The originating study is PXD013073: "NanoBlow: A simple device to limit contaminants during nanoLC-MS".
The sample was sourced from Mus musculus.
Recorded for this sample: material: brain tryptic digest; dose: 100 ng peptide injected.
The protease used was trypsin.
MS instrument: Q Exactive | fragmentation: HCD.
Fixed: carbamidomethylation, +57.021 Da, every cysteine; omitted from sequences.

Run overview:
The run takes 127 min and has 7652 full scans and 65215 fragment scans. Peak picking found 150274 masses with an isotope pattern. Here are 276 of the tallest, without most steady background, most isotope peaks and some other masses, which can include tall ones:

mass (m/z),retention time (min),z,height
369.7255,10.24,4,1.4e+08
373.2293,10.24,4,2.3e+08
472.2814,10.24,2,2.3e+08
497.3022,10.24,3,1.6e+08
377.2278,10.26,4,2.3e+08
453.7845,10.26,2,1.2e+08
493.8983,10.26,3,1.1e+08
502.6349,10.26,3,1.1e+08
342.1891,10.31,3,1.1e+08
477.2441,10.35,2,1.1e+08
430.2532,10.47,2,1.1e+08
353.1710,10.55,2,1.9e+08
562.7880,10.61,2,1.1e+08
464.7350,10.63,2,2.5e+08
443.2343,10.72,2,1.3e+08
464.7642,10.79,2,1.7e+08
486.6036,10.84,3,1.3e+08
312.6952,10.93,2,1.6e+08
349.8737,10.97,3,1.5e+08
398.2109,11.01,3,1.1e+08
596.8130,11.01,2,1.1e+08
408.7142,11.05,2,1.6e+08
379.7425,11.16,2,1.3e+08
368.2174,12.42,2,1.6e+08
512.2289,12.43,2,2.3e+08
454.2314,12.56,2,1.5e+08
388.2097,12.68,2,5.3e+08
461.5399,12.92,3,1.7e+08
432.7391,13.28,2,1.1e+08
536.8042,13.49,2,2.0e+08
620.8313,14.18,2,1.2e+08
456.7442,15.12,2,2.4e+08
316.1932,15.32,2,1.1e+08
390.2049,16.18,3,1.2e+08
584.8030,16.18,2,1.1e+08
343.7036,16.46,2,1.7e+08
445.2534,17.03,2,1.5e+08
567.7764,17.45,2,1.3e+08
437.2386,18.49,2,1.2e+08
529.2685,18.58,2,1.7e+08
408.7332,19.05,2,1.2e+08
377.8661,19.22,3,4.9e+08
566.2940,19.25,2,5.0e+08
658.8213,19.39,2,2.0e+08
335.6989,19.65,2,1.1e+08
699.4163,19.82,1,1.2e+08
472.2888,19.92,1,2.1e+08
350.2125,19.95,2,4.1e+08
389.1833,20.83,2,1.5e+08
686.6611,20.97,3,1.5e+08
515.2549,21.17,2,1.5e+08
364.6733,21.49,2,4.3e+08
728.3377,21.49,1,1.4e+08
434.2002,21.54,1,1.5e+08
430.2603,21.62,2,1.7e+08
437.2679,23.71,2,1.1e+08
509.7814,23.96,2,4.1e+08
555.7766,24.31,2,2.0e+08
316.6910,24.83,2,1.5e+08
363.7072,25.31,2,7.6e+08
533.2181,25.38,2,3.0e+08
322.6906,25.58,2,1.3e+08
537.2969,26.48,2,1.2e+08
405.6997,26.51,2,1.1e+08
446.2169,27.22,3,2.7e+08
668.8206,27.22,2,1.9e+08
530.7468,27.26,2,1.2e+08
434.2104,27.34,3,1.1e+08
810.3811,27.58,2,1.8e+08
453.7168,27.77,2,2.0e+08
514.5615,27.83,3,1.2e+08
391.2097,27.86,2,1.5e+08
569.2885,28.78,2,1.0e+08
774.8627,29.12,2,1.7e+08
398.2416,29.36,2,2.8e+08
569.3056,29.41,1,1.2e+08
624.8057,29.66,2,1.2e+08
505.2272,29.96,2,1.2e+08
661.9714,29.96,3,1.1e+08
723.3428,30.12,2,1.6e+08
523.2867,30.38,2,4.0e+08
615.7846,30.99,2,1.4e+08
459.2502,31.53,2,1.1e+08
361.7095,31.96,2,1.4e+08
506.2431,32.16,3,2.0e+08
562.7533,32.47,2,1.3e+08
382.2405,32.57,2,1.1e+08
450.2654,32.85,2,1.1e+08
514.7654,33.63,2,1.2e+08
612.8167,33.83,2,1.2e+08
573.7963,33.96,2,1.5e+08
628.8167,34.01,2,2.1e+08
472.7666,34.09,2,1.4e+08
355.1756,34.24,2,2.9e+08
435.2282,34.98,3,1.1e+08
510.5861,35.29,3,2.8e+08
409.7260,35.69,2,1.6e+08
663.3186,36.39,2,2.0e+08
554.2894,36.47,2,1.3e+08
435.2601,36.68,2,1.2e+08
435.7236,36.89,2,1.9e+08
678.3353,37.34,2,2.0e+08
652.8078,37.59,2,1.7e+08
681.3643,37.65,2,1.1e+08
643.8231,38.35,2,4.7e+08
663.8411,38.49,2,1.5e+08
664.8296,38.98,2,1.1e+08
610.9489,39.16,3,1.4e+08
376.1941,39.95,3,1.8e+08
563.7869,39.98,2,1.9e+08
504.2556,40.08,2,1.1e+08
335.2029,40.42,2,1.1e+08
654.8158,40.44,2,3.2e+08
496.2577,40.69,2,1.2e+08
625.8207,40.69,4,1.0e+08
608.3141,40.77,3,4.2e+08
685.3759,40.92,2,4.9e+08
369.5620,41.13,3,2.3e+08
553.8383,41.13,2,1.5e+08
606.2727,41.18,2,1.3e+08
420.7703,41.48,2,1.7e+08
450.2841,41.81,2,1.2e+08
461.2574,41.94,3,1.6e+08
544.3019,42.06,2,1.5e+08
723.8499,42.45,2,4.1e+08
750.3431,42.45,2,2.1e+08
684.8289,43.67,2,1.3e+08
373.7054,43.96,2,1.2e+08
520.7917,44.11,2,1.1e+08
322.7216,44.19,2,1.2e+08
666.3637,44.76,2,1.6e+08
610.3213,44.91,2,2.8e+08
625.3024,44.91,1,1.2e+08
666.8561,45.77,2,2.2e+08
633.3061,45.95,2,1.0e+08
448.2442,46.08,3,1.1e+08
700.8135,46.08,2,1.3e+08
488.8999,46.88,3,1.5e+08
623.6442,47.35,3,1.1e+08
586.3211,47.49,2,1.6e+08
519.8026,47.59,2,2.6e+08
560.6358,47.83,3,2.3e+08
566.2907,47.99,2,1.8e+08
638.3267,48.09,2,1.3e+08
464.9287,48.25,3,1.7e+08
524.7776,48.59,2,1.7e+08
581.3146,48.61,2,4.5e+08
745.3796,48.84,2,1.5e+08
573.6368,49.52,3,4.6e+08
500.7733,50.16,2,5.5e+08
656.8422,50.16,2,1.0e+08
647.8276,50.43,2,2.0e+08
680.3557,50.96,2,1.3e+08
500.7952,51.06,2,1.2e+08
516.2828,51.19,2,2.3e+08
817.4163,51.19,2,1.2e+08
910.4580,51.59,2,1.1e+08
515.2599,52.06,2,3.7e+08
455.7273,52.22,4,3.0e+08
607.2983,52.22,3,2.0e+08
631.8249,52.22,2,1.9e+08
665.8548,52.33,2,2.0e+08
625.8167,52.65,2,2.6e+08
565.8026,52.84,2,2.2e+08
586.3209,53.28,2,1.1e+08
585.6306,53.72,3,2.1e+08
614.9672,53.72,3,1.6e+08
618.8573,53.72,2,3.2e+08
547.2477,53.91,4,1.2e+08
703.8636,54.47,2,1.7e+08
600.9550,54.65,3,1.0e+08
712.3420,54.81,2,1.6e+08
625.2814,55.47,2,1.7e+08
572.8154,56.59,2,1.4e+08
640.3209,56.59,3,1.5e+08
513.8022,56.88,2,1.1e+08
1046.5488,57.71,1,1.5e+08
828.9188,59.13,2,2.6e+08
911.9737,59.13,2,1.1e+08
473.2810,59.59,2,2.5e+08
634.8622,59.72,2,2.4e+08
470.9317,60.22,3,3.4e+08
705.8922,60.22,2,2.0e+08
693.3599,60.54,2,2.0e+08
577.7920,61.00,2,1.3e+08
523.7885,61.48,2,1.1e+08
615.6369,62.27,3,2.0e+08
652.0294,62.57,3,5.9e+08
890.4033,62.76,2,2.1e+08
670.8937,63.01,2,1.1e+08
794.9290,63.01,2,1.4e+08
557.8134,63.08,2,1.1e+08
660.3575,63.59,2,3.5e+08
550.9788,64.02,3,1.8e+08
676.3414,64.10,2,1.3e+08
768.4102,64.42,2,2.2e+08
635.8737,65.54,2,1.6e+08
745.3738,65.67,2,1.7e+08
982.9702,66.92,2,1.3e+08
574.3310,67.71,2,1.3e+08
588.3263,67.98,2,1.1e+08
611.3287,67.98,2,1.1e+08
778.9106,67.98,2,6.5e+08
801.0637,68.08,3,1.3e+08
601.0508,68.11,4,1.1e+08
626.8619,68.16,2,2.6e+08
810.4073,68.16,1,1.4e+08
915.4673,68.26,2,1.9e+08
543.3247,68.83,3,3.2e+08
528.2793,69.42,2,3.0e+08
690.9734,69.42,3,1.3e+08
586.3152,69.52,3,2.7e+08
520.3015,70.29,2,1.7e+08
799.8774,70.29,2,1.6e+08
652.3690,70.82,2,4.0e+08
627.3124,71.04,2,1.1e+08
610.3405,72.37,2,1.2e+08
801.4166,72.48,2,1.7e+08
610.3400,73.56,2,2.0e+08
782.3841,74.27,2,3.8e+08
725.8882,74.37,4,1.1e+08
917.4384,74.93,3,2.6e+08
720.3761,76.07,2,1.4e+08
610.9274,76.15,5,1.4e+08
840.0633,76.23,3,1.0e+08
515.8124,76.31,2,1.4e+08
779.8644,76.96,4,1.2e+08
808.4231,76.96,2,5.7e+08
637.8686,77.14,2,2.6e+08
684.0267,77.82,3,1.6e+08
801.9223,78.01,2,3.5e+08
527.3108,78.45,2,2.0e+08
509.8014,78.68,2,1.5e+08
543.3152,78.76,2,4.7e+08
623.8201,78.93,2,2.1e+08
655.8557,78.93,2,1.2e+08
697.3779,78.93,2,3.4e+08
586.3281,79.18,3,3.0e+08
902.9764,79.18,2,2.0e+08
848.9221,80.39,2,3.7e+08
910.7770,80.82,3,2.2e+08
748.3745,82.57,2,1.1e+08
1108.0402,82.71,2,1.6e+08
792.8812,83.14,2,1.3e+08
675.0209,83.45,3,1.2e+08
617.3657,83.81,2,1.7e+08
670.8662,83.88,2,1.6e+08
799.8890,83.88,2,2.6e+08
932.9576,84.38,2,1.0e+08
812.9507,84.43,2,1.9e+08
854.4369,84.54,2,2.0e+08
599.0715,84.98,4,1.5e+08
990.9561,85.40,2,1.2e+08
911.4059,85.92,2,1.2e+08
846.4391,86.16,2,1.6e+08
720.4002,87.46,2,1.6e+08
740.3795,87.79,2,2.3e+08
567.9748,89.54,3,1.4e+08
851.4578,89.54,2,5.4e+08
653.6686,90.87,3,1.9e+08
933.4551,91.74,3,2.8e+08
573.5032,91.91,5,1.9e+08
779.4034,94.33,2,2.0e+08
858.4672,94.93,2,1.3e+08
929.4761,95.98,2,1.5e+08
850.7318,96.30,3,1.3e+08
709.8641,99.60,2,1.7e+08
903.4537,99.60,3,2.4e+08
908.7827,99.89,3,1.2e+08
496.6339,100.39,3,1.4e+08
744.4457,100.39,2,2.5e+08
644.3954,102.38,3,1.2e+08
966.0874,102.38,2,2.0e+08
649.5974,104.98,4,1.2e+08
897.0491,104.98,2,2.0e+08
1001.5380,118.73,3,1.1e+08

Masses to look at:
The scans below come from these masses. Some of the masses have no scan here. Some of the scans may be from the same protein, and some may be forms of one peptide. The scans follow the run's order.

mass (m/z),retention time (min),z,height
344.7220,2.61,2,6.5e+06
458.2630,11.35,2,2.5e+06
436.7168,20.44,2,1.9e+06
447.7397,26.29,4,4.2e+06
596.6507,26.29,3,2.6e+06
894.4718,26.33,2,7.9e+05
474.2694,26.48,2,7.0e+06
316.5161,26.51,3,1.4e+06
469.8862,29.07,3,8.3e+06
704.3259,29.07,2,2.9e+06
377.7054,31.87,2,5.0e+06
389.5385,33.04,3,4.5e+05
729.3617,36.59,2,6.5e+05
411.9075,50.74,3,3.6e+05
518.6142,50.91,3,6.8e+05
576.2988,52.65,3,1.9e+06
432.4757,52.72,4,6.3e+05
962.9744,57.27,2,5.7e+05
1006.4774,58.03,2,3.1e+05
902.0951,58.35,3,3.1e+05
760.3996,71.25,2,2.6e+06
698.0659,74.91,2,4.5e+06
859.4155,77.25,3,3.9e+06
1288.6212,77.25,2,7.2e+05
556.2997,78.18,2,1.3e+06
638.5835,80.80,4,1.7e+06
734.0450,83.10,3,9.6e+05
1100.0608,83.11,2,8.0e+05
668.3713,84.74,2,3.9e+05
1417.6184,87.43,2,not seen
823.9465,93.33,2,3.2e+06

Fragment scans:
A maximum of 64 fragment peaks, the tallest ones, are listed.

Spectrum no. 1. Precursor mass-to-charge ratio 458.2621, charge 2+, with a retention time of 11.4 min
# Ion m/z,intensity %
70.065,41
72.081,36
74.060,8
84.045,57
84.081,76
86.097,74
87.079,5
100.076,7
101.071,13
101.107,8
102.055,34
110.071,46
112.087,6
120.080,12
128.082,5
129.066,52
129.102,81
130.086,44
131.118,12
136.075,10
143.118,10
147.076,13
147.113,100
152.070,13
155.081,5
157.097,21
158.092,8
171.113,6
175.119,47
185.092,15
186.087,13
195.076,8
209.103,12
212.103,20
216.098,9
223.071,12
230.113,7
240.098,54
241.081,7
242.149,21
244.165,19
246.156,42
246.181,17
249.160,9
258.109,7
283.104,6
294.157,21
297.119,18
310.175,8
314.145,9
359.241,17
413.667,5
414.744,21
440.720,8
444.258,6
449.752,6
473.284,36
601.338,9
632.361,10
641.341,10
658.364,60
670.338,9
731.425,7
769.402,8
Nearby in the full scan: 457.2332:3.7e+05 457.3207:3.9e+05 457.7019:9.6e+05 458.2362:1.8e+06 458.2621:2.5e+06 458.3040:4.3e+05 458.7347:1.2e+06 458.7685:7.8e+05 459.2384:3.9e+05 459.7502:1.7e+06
Interpreted peaks: y1 +K 147.113; y2 +V 246.181; y5 +KEE 632.361; y6 +V 731.425; y7(2+) +P 414.744; b2 +SP 185.092; b6 670.338; b7 +V 769.402; y1-H2O 129.102; y1-NH3 130.086; a2 157.097; prec-NH3(2+) 449.752; immonium P 70.065; immonium V 72.081; immonium E-H2O 84.045; immonium K-NH3 84.081; immonium K 101.107; immonium E 102.055
Match: SPVKEEVK - 99%
Source protein: Neurofilament heavy polypeptide (Nefh, P19246)

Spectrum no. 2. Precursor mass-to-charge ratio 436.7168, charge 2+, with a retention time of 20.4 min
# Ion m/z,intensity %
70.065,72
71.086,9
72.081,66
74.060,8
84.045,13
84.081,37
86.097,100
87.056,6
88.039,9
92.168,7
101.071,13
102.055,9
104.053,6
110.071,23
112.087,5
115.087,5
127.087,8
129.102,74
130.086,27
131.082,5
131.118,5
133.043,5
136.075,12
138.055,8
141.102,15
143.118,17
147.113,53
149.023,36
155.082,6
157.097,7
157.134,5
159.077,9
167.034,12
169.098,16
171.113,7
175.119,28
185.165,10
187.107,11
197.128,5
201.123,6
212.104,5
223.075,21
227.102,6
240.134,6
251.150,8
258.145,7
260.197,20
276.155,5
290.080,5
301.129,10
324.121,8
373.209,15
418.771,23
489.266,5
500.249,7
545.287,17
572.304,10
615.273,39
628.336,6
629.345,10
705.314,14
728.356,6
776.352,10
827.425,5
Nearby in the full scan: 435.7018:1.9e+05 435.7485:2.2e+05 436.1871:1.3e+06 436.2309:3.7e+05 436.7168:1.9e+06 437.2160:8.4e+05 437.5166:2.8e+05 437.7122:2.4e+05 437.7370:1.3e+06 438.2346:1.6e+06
Interpreted peaks: y2 +AP 187.107; b2 +KE 258.145; b5 +EMP 615.273; y2-H2O 169.098; b2-H2O 240.134; immonium P 70.065; immonium E-H2O 84.045; immonium K-NH3 84.081; immonium E 102.055; immonium M 104.053
Match: KEEMPAAP - 25%
Source protein: Neurofilament heavy polypeptide (Nefh, P19246), if the peptide is right

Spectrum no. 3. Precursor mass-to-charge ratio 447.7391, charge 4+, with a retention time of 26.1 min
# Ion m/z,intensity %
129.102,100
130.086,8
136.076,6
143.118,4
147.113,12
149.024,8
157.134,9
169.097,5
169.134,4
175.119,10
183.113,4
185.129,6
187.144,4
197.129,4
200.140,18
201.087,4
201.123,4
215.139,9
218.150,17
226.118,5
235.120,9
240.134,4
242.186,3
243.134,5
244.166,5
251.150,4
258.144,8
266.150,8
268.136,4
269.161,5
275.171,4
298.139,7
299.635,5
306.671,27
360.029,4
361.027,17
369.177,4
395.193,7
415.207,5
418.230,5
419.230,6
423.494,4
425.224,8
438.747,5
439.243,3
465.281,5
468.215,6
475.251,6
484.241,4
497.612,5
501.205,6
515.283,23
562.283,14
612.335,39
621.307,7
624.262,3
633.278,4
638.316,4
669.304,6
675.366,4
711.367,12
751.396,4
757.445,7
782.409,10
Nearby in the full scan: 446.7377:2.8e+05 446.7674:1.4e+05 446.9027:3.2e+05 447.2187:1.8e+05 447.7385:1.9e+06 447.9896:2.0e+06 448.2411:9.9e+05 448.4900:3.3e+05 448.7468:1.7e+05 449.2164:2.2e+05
Interpreted peaks: y1 +K 147.113; y2 +A 218.150; y4 +AE 418.230; y5 +P 515.283; y5(2+) 258.144; y6 +P 612.335; y6(2+) 306.671; b2 +AK 200.140; b8(2+) 468.215; b11(3+) +IKP 425.224; y1-H2O 129.102; y1-NH3 130.086; y2-NH3 201.123; b2-NH3 183.113; b3-H3PO4 269.161; b5-H3PO4 465.281; b8-H3PO4(2+) 419.230; int. PPA 266.150; int. PAE 298.139; int. PAEA 369.177; int. PPAE 395.193
Match: AKS[+79.9663]PVKEDIKPPAEAK - 95%
Source protein: Neurofilament heavy polypeptide (Nefh, P19246)

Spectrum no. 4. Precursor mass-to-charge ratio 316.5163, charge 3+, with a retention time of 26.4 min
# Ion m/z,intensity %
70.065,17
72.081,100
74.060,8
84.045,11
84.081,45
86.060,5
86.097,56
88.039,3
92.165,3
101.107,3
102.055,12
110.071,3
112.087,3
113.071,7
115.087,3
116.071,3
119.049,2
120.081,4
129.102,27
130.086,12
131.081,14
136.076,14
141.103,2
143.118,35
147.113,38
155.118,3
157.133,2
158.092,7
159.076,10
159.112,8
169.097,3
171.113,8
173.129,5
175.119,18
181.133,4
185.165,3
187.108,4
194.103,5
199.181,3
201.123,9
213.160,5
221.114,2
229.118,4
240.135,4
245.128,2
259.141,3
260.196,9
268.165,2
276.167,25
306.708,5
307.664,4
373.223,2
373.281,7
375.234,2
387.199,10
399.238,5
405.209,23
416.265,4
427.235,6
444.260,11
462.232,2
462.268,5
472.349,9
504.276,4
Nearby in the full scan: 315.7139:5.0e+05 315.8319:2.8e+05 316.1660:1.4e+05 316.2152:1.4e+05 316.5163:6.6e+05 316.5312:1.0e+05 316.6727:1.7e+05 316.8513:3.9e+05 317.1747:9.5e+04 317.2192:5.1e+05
Interpreted peaks: y1 +R 175.119; y3 +ET 405.209; y4 +V 504.276; b2 +KF 276.167; b3 +P 373.223; b4 +A 444.260; y1-NH3 158.092; y3-H2O 387.199; y3-H2O(2+) 194.103; b2-NH3 259.141; b4-NH3 427.235; a1 101.107; a4 416.265; int. PAV 268.165; immonium P 70.065; immonium V 72.081; immonium T 74.060; immonium E-H2O 84.045; immonium K-NH3 84.081; immonium E 102.055; immonium R-NH3 112.087; immonium F 120.081
Match: KFPAVETR - 99%
Source protein: Nck-associated protein 1 (Nckap1, P28660)

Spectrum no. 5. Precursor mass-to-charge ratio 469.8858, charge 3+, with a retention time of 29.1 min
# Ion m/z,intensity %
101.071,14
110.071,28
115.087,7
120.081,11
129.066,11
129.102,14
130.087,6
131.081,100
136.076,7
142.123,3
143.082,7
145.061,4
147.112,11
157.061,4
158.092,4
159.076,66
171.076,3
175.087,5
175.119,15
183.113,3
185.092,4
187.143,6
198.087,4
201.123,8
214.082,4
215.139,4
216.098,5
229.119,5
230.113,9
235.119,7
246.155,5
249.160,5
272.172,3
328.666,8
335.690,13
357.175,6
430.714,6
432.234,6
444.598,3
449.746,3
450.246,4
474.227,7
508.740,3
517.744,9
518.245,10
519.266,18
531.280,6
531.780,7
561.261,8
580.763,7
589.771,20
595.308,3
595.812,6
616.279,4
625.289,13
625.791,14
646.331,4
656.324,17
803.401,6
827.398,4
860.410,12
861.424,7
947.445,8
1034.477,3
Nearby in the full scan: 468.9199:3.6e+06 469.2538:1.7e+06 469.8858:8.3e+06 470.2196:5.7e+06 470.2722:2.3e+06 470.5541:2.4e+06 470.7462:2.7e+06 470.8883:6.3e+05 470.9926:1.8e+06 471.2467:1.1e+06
Interpreted peaks: y1 +R 175.119; y2 +A 246.155; y3 +W 432.234; y4 +S 519.266; y5 +H 656.324; y5(2+) 328.666; y6 +F 803.401; y7 +G 860.410; y7(2+) 430.714; y8 +S 947.445; y8(2+) 474.227; y9 +S 1034.477; y9(2+) 517.744; y10(2+) +S 561.261; y11(2+) +G 589.771; y12(2+) +A 625.289; b2 +SA 159.076; b3 +A 230.113; y1-NH3 158.092; y9-H2O(2+) 508.740; y11-H2O(2+) 580.763; y12-H2O(2+) 616.279; a2 131.081; int. AG-CO 101.071; int. AA-CO 115.087; int. AG 129.066; int. AA 143.082; int. GS 145.061; int. AGS-H2O 198.087; int. AGS 216.098; immonium H 110.071; immonium F 120.081; y9(2+) M+1 518.245; y12(2+) M+1 625.791
Match: SAAGSSSGFHSWAR - 99%
Source protein: Neurofilament heavy polypeptide (Nefh, P19246)

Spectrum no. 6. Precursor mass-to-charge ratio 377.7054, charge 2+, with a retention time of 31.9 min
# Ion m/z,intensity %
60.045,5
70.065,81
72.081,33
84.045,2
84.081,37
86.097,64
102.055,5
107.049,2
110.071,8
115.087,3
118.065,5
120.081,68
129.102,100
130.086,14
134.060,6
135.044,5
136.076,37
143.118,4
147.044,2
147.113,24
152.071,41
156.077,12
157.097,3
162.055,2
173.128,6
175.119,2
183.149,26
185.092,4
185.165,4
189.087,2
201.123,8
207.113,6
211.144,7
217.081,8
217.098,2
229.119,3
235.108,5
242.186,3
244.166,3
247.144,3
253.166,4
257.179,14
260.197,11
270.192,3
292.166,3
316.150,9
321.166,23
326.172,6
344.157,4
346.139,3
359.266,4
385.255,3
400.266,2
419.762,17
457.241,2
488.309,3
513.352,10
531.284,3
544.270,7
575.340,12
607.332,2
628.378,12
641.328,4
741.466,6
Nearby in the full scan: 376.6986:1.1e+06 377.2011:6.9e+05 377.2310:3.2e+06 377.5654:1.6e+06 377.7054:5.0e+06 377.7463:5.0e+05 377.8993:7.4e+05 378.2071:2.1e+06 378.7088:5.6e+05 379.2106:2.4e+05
Interpreted peaks: y1 +H 156.077; y3 +ST 344.157; y4 +I 457.241; y5 +S 544.270; y6 +P 641.328; y6(2+) 321.166; b2 +IP 211.144; a2 183.149; immonium S 60.045; immonium P 70.065; immonium L/I 86.097; immonium H 110.071
Match: IPSISTH - 60%
Source protein: Neurofilament heavy polypeptide (Nefh, P19246), if the peptide is right

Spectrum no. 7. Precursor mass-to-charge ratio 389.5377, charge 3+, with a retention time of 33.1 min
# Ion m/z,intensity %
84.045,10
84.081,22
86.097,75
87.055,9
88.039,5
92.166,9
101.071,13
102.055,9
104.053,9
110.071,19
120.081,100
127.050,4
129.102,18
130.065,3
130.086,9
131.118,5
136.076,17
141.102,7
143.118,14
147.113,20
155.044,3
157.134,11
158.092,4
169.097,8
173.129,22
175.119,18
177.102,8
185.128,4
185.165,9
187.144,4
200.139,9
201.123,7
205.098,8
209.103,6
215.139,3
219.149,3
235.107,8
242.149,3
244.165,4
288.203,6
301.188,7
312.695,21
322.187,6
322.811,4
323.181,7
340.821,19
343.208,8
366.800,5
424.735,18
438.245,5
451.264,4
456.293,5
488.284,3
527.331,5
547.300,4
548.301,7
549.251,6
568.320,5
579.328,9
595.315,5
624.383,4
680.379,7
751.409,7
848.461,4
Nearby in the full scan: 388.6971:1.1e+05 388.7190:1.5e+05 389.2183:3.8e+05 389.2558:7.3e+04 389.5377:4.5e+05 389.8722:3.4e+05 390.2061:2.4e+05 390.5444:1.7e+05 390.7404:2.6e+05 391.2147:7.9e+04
Interpreted peaks: y1 +K 147.113; y2 +P 244.165; y3 +G 301.188; y4 +H 438.245; y7 +AEL 751.409; y8 +P 848.461; y8(2+) 424.735; b2 +FG 205.098; y1-H2O 129.102; y1-NH3 130.086; a2 177.102; int. PA-CO 141.102; int. PA 169.097; immonium E-H2O 84.045; immonium K-NH3 84.081; immonium L/I 86.097; immonium N 87.055; immonium E 102.055; immonium H 110.071; immonium F 120.081
Match: FGNPAELHGPK - 99%
Source protein: RalBP1-associated Eps domain-containing protein 2 (Reps2, Q80XA6)

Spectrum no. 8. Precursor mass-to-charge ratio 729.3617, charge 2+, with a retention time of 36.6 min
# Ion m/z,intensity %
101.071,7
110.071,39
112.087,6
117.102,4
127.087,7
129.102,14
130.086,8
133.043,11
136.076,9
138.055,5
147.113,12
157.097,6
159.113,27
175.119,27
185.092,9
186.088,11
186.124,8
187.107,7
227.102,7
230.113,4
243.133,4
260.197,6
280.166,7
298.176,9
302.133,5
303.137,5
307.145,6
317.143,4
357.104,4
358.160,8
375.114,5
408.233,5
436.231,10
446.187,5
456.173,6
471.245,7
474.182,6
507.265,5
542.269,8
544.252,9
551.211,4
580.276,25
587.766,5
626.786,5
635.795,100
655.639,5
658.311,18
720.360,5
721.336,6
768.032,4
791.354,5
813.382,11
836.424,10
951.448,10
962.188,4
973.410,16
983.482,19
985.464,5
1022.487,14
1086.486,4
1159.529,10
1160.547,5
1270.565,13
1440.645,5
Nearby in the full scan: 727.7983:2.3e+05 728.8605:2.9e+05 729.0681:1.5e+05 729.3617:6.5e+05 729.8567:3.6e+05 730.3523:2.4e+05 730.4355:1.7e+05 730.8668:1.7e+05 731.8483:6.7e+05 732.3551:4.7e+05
Interpreted peaks: y1 +R 175.119; y7 836.424; y8 +D 951.448; y9 +A 1022.487; y10 +H 1159.529; y10(2+) 580.276; b3 +GGA 186.088; b5 +LH 436.231; b6 +A 507.265; a5 408.233; prec-H2O(2+) 720.360; immonium Q 101.071; immonium H 110.071; immonium R-NH3 112.087; immonium Y 136.076
Match: GGALHADAQLYADR - 90%
Source protein: Calcium-dependent secretion activator 2 (Cadps2, Q8BYR5)

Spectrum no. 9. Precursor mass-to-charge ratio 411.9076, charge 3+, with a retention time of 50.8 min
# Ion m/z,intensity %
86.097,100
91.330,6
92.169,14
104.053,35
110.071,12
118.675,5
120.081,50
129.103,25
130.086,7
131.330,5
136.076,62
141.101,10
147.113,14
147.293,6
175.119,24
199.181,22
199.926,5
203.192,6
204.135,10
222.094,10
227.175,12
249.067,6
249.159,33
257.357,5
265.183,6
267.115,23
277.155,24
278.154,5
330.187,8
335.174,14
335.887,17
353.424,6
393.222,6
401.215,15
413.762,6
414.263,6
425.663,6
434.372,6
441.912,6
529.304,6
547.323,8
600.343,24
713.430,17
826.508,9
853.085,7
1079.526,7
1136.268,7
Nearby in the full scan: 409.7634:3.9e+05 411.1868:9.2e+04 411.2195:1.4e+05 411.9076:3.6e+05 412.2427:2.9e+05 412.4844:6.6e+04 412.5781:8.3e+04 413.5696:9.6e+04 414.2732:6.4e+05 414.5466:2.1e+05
Interpreted peaks: y1 +R 175.119; y3 +PE 401.215; y4 +K 529.304; y5 +A 600.343; y6 +I 713.430; y7 +I 826.508; y7(2+) 413.762; a2 267.115; int. II-CO 199.181; int. II 227.175; int. YI-CO 249.159; int. YI 277.155; immonium L/I 86.097; immonium M 104.053; immonium Y 136.076
Match: MYIIIAKPER - 99%
Source protein: Metabotropic glutamate receptor 1 (Grm1, P97772)

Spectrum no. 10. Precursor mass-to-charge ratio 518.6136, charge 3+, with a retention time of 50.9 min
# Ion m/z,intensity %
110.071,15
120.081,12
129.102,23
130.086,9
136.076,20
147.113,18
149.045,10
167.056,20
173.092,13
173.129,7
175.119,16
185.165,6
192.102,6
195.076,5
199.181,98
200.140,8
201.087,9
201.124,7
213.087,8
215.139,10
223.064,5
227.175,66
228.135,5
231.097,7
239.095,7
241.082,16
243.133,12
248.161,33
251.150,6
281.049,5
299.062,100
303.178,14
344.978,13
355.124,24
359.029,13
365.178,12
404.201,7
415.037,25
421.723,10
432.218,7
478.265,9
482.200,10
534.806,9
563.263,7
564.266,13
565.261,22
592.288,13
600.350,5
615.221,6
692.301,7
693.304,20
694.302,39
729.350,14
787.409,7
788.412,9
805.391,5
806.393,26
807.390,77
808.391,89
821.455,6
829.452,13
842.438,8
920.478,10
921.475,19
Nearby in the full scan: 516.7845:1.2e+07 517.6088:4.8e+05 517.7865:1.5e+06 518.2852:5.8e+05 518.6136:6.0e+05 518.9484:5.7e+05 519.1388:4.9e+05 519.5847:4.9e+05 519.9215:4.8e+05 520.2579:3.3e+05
Interpreted peaks: y1 +K 147.113; y2 +T 248.161; y6 592.288; y7 +H 729.350; y7(2+) 365.178; y8 +I 842.438; y8(2+) 421.723; y9(2+) +I 478.265; y10(2+) +L 534.806; y1-H2O 129.102; y1-NH3 130.086; y3-H2O(2+) 173.092; b2-H2O 241.082; b3-H2O 355.124; a2 231.097; immonium H 110.071
Match: EENLLIIHGTADTK - 99%
Source protein: Inactive dipeptidyl peptidase 10 (Dpp10, Q6NXK7)

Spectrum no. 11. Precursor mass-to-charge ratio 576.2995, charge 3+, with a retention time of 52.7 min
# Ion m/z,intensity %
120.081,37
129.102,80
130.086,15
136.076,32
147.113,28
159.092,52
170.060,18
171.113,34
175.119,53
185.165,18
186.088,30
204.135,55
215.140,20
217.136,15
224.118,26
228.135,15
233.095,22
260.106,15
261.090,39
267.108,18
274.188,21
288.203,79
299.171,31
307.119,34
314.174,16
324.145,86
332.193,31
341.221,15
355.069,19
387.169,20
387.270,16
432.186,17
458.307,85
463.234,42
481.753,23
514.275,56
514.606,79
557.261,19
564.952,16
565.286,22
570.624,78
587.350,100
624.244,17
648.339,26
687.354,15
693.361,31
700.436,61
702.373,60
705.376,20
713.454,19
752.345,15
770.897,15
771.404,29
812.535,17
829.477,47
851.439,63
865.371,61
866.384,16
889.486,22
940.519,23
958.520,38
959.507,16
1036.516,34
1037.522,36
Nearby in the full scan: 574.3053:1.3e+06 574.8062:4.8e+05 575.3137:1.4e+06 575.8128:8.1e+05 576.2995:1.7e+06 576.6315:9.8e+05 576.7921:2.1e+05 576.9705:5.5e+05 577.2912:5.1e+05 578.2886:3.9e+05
Interpreted peaks: y1 +R 175.119; y2 +V 274.188; y3 +L 387.270; y4 +A 458.307; y5 +E 587.350; y6 +L 700.436; y7 +E 829.477; y8 +E 958.520; y12(2+) 702.373; y13(2+) +H 770.897; b2 +WH 324.145; y12-H2O(2+) 693.361; prec-NH3(3+) 570.624; immonium W 159.092
Match: WHESTKEELEALVR - 99%
Source protein: Dihydropyrimidinase-related protein 4 (Dpysl4, O35098)

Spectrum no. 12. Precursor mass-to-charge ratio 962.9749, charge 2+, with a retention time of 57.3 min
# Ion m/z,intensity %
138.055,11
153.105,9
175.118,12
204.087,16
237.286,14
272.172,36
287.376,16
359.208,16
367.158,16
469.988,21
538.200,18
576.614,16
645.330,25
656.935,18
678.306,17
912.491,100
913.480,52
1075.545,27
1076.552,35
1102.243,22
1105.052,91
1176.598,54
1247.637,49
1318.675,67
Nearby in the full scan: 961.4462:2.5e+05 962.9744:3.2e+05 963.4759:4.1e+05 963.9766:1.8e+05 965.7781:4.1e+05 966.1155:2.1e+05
Interpreted peaks: y1 +R 175.118; y2 +P 272.172; y3 +S 359.208; y6 +GQT 645.330; y9 +PAV 912.491; y10 +Y 1075.545; y11 +T 1176.598; y12 +A 1247.637; y13 +A 1318.675; b7 678.306; y10 M+1 1076.552
Match: GSEGYLAATYPAVGQTSPR - 99%
Source protein: Neurofibromin (Nf1, Q04690)

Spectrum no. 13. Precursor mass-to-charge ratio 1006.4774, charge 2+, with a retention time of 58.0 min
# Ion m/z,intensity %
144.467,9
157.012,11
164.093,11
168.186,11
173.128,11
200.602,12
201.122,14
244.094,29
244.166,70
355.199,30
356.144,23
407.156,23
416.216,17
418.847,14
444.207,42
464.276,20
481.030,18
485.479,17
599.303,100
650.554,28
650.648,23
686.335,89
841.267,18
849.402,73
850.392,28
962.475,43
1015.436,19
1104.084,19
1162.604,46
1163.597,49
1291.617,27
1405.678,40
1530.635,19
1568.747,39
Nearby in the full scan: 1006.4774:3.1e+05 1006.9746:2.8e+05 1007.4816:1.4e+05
Interpreted peaks: y2 +PK 244.166; y5 +PEE 599.303; y6 +S 686.335; y7 +Y 849.402; y8 +L 962.475; y10 +SL 1162.604; y11 +E 1291.617; y12 +N 1405.678; y13 +Y 1568.747; b2 +VT 201.122; b4 +NE 444.207; y3-H2O 355.199; a2 173.128; a4 416.216; int. NE 244.094; int. PEE 356.144; int. NEY 407.156
Match: VTNEYNESLLYSPEEPK - 99%
Source protein: NAD kinase 2, mitochondrial (Nadk2, Q8C5H8)

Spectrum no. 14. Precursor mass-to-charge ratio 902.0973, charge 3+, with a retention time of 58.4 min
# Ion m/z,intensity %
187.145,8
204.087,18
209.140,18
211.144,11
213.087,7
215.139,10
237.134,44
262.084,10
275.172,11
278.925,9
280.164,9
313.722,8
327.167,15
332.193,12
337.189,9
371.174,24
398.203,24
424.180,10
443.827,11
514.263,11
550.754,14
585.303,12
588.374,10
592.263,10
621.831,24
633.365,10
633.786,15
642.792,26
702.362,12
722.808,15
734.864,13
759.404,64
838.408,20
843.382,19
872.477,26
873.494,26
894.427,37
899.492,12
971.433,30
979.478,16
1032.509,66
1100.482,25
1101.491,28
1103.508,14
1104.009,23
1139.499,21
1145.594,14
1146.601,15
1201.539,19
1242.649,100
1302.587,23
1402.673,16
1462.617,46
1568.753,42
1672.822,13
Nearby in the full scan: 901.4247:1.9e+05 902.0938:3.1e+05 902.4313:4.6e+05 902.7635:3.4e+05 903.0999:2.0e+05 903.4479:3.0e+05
Interpreted peaks: y3 +NAK 332.193; y7 759.404; y8 +L 872.477; y9 +C 1032.509; y10 +I 1145.594; y11 +P 1242.649; y11(2+) 621.831; y12 +C 1402.673; b4 514.263; b5 +A 585.303; b7 +EE 843.382; b8 +Q 971.433; b9 +E 1100.482; b9(2+) 550.754; b10 +T 1201.539; b11 +T 1302.587; b12 +C 1462.617; b10-H2O(2+) 592.263; b11-H2O(2+) 642.792; b12-H2O(2+) 722.808; int. PI 211.144; int. TC 262.084; int. CPI 371.174; b9 M+1 1101.491; y10 M+1 1146.601
Match: LREDAEEQETTCPICLGEIQNAK - 99%
Source protein: Probable E3 ubiquitin-protein ligase DTX3 (Dtx3, Q80V91)

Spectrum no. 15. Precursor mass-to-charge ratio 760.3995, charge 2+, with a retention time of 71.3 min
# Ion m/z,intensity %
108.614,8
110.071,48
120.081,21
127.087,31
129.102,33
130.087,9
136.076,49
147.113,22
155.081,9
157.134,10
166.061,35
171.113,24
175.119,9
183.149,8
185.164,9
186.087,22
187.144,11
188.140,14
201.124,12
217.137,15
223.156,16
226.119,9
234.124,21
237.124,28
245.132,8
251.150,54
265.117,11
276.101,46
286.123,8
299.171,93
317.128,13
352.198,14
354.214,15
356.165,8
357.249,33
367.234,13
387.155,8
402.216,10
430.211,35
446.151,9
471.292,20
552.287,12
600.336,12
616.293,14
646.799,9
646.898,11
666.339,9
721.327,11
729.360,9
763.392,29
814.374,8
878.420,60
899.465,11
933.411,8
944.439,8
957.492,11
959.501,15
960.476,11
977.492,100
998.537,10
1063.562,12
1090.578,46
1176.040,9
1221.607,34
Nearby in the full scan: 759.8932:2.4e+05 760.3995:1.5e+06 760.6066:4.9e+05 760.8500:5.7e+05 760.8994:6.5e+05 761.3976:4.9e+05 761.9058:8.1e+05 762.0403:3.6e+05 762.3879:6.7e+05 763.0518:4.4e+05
Interpreted peaks: y1 +K 147.113; y3 +PL 357.249; y4 +N 471.292; y5 +E 600.336; y6 +Y 763.392; y7 +D 878.420; y8 +V 977.492; y9 +I 1090.578; y10 +M 1221.607; b2 +LG 171.113; b3 +Q 299.171; b4 +M 430.211; y1-H2O 129.102; y1-NH3 130.087; y8-NH3 960.476; y11-H2O(2+) 666.339; a4 402.216; int. GQ 186.087; int. MI-CO 217.137; int. MI 245.132; int. GQM 317.128; immonium Y 136.076
Match: LGQMIVDYENPLK - 99%
Source protein: Nck-associated protein 1 (Nckap1, P28660)

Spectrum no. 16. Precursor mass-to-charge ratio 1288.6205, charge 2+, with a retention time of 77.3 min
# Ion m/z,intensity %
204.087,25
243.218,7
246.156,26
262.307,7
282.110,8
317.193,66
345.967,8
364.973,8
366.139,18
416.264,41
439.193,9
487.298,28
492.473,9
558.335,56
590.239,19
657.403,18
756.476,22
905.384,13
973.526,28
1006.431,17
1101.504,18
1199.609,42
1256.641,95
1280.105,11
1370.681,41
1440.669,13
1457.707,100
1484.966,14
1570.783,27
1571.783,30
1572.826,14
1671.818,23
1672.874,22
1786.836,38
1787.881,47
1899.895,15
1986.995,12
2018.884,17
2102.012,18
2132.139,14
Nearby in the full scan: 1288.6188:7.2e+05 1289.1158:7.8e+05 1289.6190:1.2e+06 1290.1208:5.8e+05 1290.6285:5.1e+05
Interpreted peaks: y2 +AR 246.156; y3 +A 317.193; y4 +V 416.264; y5 +A 487.298; y6 +A 558.335; y7 +V 657.403; y8 +V 756.476; y10 +GC 973.526; y12 +PE 1199.609; y13 +G 1256.641; y14 +N 1370.681; y15 +S 1457.707; y16 +L 1570.783; y20 1986.995; y21 +D 2102.012; b7 590.239; b10 +SLD 905.384; b11 +T 1006.431; b21 2018.884; b12-H2O 1101.504; prec-NH3(2+) 1280.105; y16 M+1 1571.783
Match: GAASSTDSLDTLSNGPEGCVVAAVAAR - 99%
Source protein: Neurofilament heavy polypeptide (Nefh, P19246)

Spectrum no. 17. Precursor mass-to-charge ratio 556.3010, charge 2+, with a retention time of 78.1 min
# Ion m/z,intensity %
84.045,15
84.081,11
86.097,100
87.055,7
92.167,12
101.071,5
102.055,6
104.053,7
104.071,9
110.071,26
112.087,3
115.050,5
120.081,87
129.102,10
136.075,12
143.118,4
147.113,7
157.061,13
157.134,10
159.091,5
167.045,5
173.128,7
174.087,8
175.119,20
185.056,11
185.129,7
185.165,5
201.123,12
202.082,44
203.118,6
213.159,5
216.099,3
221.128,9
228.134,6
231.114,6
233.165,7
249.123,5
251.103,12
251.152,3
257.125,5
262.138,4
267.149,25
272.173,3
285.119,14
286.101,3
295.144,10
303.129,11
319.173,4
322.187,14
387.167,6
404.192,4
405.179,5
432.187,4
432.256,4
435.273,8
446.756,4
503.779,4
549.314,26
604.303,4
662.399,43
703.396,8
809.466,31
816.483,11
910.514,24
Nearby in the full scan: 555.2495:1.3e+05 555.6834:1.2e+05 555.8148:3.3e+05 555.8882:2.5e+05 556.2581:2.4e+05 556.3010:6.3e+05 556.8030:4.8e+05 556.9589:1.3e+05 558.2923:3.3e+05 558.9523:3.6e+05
Interpreted peaks: y1 +R 175.119; y2 +F 322.187; y3 +I 435.273; y4 +N 549.314; y5 +L 662.399; y6 +F 809.466; y7 +T 910.514; b2 +SN 202.082; b3 +T 303.129; y7-H2O(2+) 446.756; y8-H2O(2+) 503.779; b2-NH3 185.056; b3-H2O 285.119; b3-NH3 286.101; b4-H2O 432.187; a2 174.087; int. NT 216.099; int. TF-CO 221.128; int. LN 228.134; int. TF-H2O 231.114; int. TF 249.123; immonium L/I 86.097; immonium N 87.055; immonium R-NH3 112.087; immonium F 120.081
Match: SNTFLNIFR - 99%
Source protein: Metabotropic glutamate receptor 1 (Grm1, P97772)

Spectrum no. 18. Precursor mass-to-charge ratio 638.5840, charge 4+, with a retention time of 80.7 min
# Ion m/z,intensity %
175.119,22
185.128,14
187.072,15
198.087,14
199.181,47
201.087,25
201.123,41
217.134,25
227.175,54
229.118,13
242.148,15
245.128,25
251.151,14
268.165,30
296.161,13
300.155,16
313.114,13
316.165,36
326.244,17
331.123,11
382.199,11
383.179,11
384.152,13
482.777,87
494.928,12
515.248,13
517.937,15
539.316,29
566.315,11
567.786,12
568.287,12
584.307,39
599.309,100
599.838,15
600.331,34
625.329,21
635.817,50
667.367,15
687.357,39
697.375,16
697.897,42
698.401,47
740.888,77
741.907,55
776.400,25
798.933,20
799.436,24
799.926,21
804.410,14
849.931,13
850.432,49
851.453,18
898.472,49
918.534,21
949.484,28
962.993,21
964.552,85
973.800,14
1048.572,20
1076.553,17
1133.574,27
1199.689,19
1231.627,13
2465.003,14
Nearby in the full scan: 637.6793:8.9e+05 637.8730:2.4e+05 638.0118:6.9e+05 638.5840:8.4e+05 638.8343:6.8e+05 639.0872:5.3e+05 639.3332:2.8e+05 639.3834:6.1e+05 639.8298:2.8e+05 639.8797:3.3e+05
Interpreted peaks: y1 +R 175.119; y5 625.329; y10 1076.553; y11 +G 1133.574; y12(2+) +H 635.817; y14(2+) +PL 740.888; y15(2+) +A 776.400; y15(3+) 517.937; y16(2+) +F 849.931; y17(2+) +P 898.472; y17(3+) 599.309; b4 331.123; b6 +AL 515.248; y2-NH3 245.128; b3-H2O 198.087; b4-H2O 313.114; b5-H2O 384.152; int. LGA 242.148; int. DAL 300.155; int. APF 316.165
Match: GSADALLGAPFAPLHGGGSLHYSLSR - 90%
Source protein: Neurofilament heavy polypeptide (Nefh, P19246)

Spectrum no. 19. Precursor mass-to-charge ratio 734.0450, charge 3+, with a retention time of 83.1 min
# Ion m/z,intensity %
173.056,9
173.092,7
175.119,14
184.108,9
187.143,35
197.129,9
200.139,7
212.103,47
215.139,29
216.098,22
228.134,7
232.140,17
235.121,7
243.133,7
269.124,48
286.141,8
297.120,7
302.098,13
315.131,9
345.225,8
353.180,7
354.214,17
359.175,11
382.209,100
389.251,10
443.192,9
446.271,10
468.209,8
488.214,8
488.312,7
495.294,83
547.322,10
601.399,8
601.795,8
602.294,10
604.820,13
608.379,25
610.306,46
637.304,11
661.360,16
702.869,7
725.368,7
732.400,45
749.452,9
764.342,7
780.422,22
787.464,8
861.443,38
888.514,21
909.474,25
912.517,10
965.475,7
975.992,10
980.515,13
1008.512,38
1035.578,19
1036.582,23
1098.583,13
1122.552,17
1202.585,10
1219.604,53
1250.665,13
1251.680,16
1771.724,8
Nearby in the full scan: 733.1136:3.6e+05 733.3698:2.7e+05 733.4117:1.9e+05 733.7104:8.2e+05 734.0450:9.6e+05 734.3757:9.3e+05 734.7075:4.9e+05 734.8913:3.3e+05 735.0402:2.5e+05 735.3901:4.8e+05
Interpreted peaks: -
Match: no reliable match

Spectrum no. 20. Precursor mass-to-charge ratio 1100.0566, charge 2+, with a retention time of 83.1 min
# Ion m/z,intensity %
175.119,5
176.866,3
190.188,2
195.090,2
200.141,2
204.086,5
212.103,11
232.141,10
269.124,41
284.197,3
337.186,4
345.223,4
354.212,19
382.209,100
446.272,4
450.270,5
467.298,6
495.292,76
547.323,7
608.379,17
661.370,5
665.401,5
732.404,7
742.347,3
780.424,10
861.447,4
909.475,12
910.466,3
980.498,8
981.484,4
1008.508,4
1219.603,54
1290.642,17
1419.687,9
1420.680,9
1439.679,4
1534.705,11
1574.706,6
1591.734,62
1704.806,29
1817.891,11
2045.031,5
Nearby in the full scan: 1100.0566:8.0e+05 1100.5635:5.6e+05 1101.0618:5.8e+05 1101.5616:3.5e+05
Interpreted peaks: y1 +R 175.119; y2 +G 232.141; y3 +I 345.223; y4 +T 446.272; y5 +T 547.323; y6 +N 661.370; y7 +A 732.404; y8 +E 861.447; y9 +F 1008.508; y13 1420.680
Match: [+42.0106]-PGGLLLGEEAPDFEANTTIGR - 90%
Source protein: a variant or close relative of Peroxiredoxin-6 (Prdx6, O08709)

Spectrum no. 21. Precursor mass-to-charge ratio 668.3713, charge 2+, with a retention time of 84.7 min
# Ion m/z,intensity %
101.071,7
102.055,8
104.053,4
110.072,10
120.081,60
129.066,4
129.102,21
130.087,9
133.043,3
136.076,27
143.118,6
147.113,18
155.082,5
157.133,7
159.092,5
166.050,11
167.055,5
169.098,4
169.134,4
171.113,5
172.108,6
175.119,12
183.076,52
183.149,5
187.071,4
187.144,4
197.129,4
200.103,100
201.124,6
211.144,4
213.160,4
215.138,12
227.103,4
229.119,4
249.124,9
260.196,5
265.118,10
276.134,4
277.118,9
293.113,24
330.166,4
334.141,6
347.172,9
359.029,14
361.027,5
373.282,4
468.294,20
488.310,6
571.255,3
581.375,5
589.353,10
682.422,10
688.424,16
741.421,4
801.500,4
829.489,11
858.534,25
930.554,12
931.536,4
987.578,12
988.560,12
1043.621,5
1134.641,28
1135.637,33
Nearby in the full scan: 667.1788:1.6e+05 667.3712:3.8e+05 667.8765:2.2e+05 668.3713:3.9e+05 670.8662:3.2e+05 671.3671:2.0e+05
Interpreted peaks: y1 +R 175.119; y4 +PPV 468.294; y5 +L 581.375; y6 +T 682.422; y7 +F 829.489; y9 +IT 1043.621; b2 +YE 293.113; a2 265.118; immonium E 102.055; immonium F 120.081; immonium Y 136.076
Match: YEITFTLPPVR - 99%
Source protein: Adipose-secreted signaling protein (Adissp, Q9D1K7)

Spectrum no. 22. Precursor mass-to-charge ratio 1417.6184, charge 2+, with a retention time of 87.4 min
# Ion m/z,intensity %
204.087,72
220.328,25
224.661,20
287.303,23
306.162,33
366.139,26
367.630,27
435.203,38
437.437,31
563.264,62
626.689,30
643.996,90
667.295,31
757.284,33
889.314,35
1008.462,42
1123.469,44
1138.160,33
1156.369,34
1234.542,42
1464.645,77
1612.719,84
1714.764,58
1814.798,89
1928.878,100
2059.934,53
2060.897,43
Interpreted peaks: y2 +MR 306.162; y3 +E 435.203; y4 +Q 563.264; y8 1008.462; y9 +D 1123.469; y13 1612.719; y15 +TT 1814.798; b7-H2O 757.284; b8-NH3 889.314; b13-H2O 1464.645
Match: EAQNTCAMLTTFNEVDMSNIQEMR at M+1 - 20%; else EAQNTCAMLTTFN[+0.9840]EVDMSNIQEMR - 15%
The 1 Da shift has two readings: isotope or deamidation.
Source protein: Dihydrolipoyllysine-residue succinyltransferase component of 2-oxoglutarate dehydrogenase complex, mitochondrial (Dlst, Q9D2G2), if the peptide is right

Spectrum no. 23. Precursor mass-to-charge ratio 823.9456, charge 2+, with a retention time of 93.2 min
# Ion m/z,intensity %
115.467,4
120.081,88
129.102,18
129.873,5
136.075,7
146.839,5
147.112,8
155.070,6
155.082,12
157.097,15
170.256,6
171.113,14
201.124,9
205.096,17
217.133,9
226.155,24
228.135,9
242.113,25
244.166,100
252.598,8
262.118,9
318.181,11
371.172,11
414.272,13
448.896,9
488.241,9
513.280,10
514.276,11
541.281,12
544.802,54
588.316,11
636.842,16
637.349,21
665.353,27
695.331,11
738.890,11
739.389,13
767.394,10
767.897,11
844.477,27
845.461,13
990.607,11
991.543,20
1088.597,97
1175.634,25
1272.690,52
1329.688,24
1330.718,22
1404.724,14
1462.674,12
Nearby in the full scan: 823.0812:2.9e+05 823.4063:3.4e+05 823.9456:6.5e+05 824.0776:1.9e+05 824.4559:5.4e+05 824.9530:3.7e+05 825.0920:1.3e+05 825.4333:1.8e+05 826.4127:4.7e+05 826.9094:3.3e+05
Interpreted peaks: y1 +K 147.112; y2 +P 244.166; y4 +GL 414.272; y8 844.477; y9 +F 991.543; y10 +P 1088.597; y10(2+) 544.802; y11 +S 1175.634; y11(2+) 588.316; y12 +P 1272.690; y12(2+) 636.842; y13 +G 1329.688; y13(2+) 665.353; y14(2+) +F 738.890; y15(2+) +G 767.394; b2 +IG 171.113; b3 +F 318.181; y1-H2O 129.102; y2-H2O 226.155; b6-H2O 541.281; int. GP 155.082; int. SL 201.124; int. GF 205.096; int. GPS 242.113; int. GFG 262.118; immonium F 120.081; y12(2+) M+1 637.349; y14(2+) M+1 739.389; y15(2+) M+1 767.897
Match: IGFGPSPFSLTEGLPK - 99%
Source protein: Neurofilament heavy polypeptide (Nefh, P19246)

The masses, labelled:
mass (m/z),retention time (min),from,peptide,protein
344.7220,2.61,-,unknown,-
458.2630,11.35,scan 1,SPVKEEVK,Nefh
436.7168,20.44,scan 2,KEEMPAAP (only a guess),"Nefh, if the peptide is right"
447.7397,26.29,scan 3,AKS[+79.9663]PVKEDIKPPAEAK,Nefh
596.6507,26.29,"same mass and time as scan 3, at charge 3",AKS[+79.9663]PVKEDIKPPAEAK,Nefh
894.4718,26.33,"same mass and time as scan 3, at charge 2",AKS[+79.9663]PVKEDIKPPAEAK,Nefh
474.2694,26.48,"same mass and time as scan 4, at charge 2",KFPAVETR,Nckap1
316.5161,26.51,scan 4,KFPAVETR,Nckap1
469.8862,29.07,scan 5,SAAGSSSGFHSWAR,Nefh
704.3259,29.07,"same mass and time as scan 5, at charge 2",SAAGSSSGFHSWAR,Nefh
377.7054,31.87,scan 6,IPSISTH (uncertain),"Nefh, if the peptide is right"
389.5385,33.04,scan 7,FGNPAELHGPK,Reps2
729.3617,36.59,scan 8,GGALHADAQLYADR,Cadps2
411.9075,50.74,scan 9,MYIIIAKPER,Grm1
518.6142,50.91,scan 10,EENLLIIHGTADTK,Dpp10
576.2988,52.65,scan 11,WHESTKEELEALVR,Dpysl4
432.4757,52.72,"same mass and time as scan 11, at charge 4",WHESTKEELEALVR,Dpysl4
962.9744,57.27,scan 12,GSEGYLAATYPAVGQTSPR,Nf1
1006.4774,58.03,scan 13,VTNEYNESLLYSPEEPK,Nadk2
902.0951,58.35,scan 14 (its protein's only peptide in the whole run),LREDAEEQETTCPICLGEIQNAK,Dtx3 (rests on one peptide)
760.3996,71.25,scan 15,LGQMIVDYENPLK,Nckap1
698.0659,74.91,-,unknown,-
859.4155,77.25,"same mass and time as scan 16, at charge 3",GAASSTDSLDTLSNGPEGCVVAAVAAR,Nefh
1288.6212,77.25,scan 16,GAASSTDSLDTLSNGPEGCVVAAVAAR,Nefh
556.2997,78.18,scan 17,SNTFLNIFR,Grm1
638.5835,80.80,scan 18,GSADALLGAPFAPLHGGGSLHYSLSR,Nefh
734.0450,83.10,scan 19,unknown,-
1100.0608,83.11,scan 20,[+42.0106]-PGGLLLGEEAPDFEANTTIGR,a variant or close relative of Prdx6
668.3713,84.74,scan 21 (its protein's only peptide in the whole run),YEITFTLPPVR,Adissp (rests on one peptide)
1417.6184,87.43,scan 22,EAQNTCAMLTTFNEVDMSNIQEMR at M+1 (only a guess),"Dlst, if the peptide is right"
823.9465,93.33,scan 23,IGFGPSPFSLTEGLPK,Nefh

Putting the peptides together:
- Scans 1, 3, 5, 16, 18 and 23: 6 peptides of Neurofilament heavy polypeptide (Nefh, P19246). These scans cover residues 5-30, 39-52, 67-93, 411-426, 793-808 and 888-895 of its 1090 residues. Scans 2 and 6 may belong here too.
- Scans 4 and 15: 2 peptides of Nck-associated protein 1 (Nckap1, P28660). These scans cover residues 63-70 and 178-190 of its 1128 residues.
- Scans 9 and 17: 2 peptides of Metabotropic glutamate receptor 1 (Grm1, P97772). These scans cover residues 835-844 and 869-877 of its 1199 residues.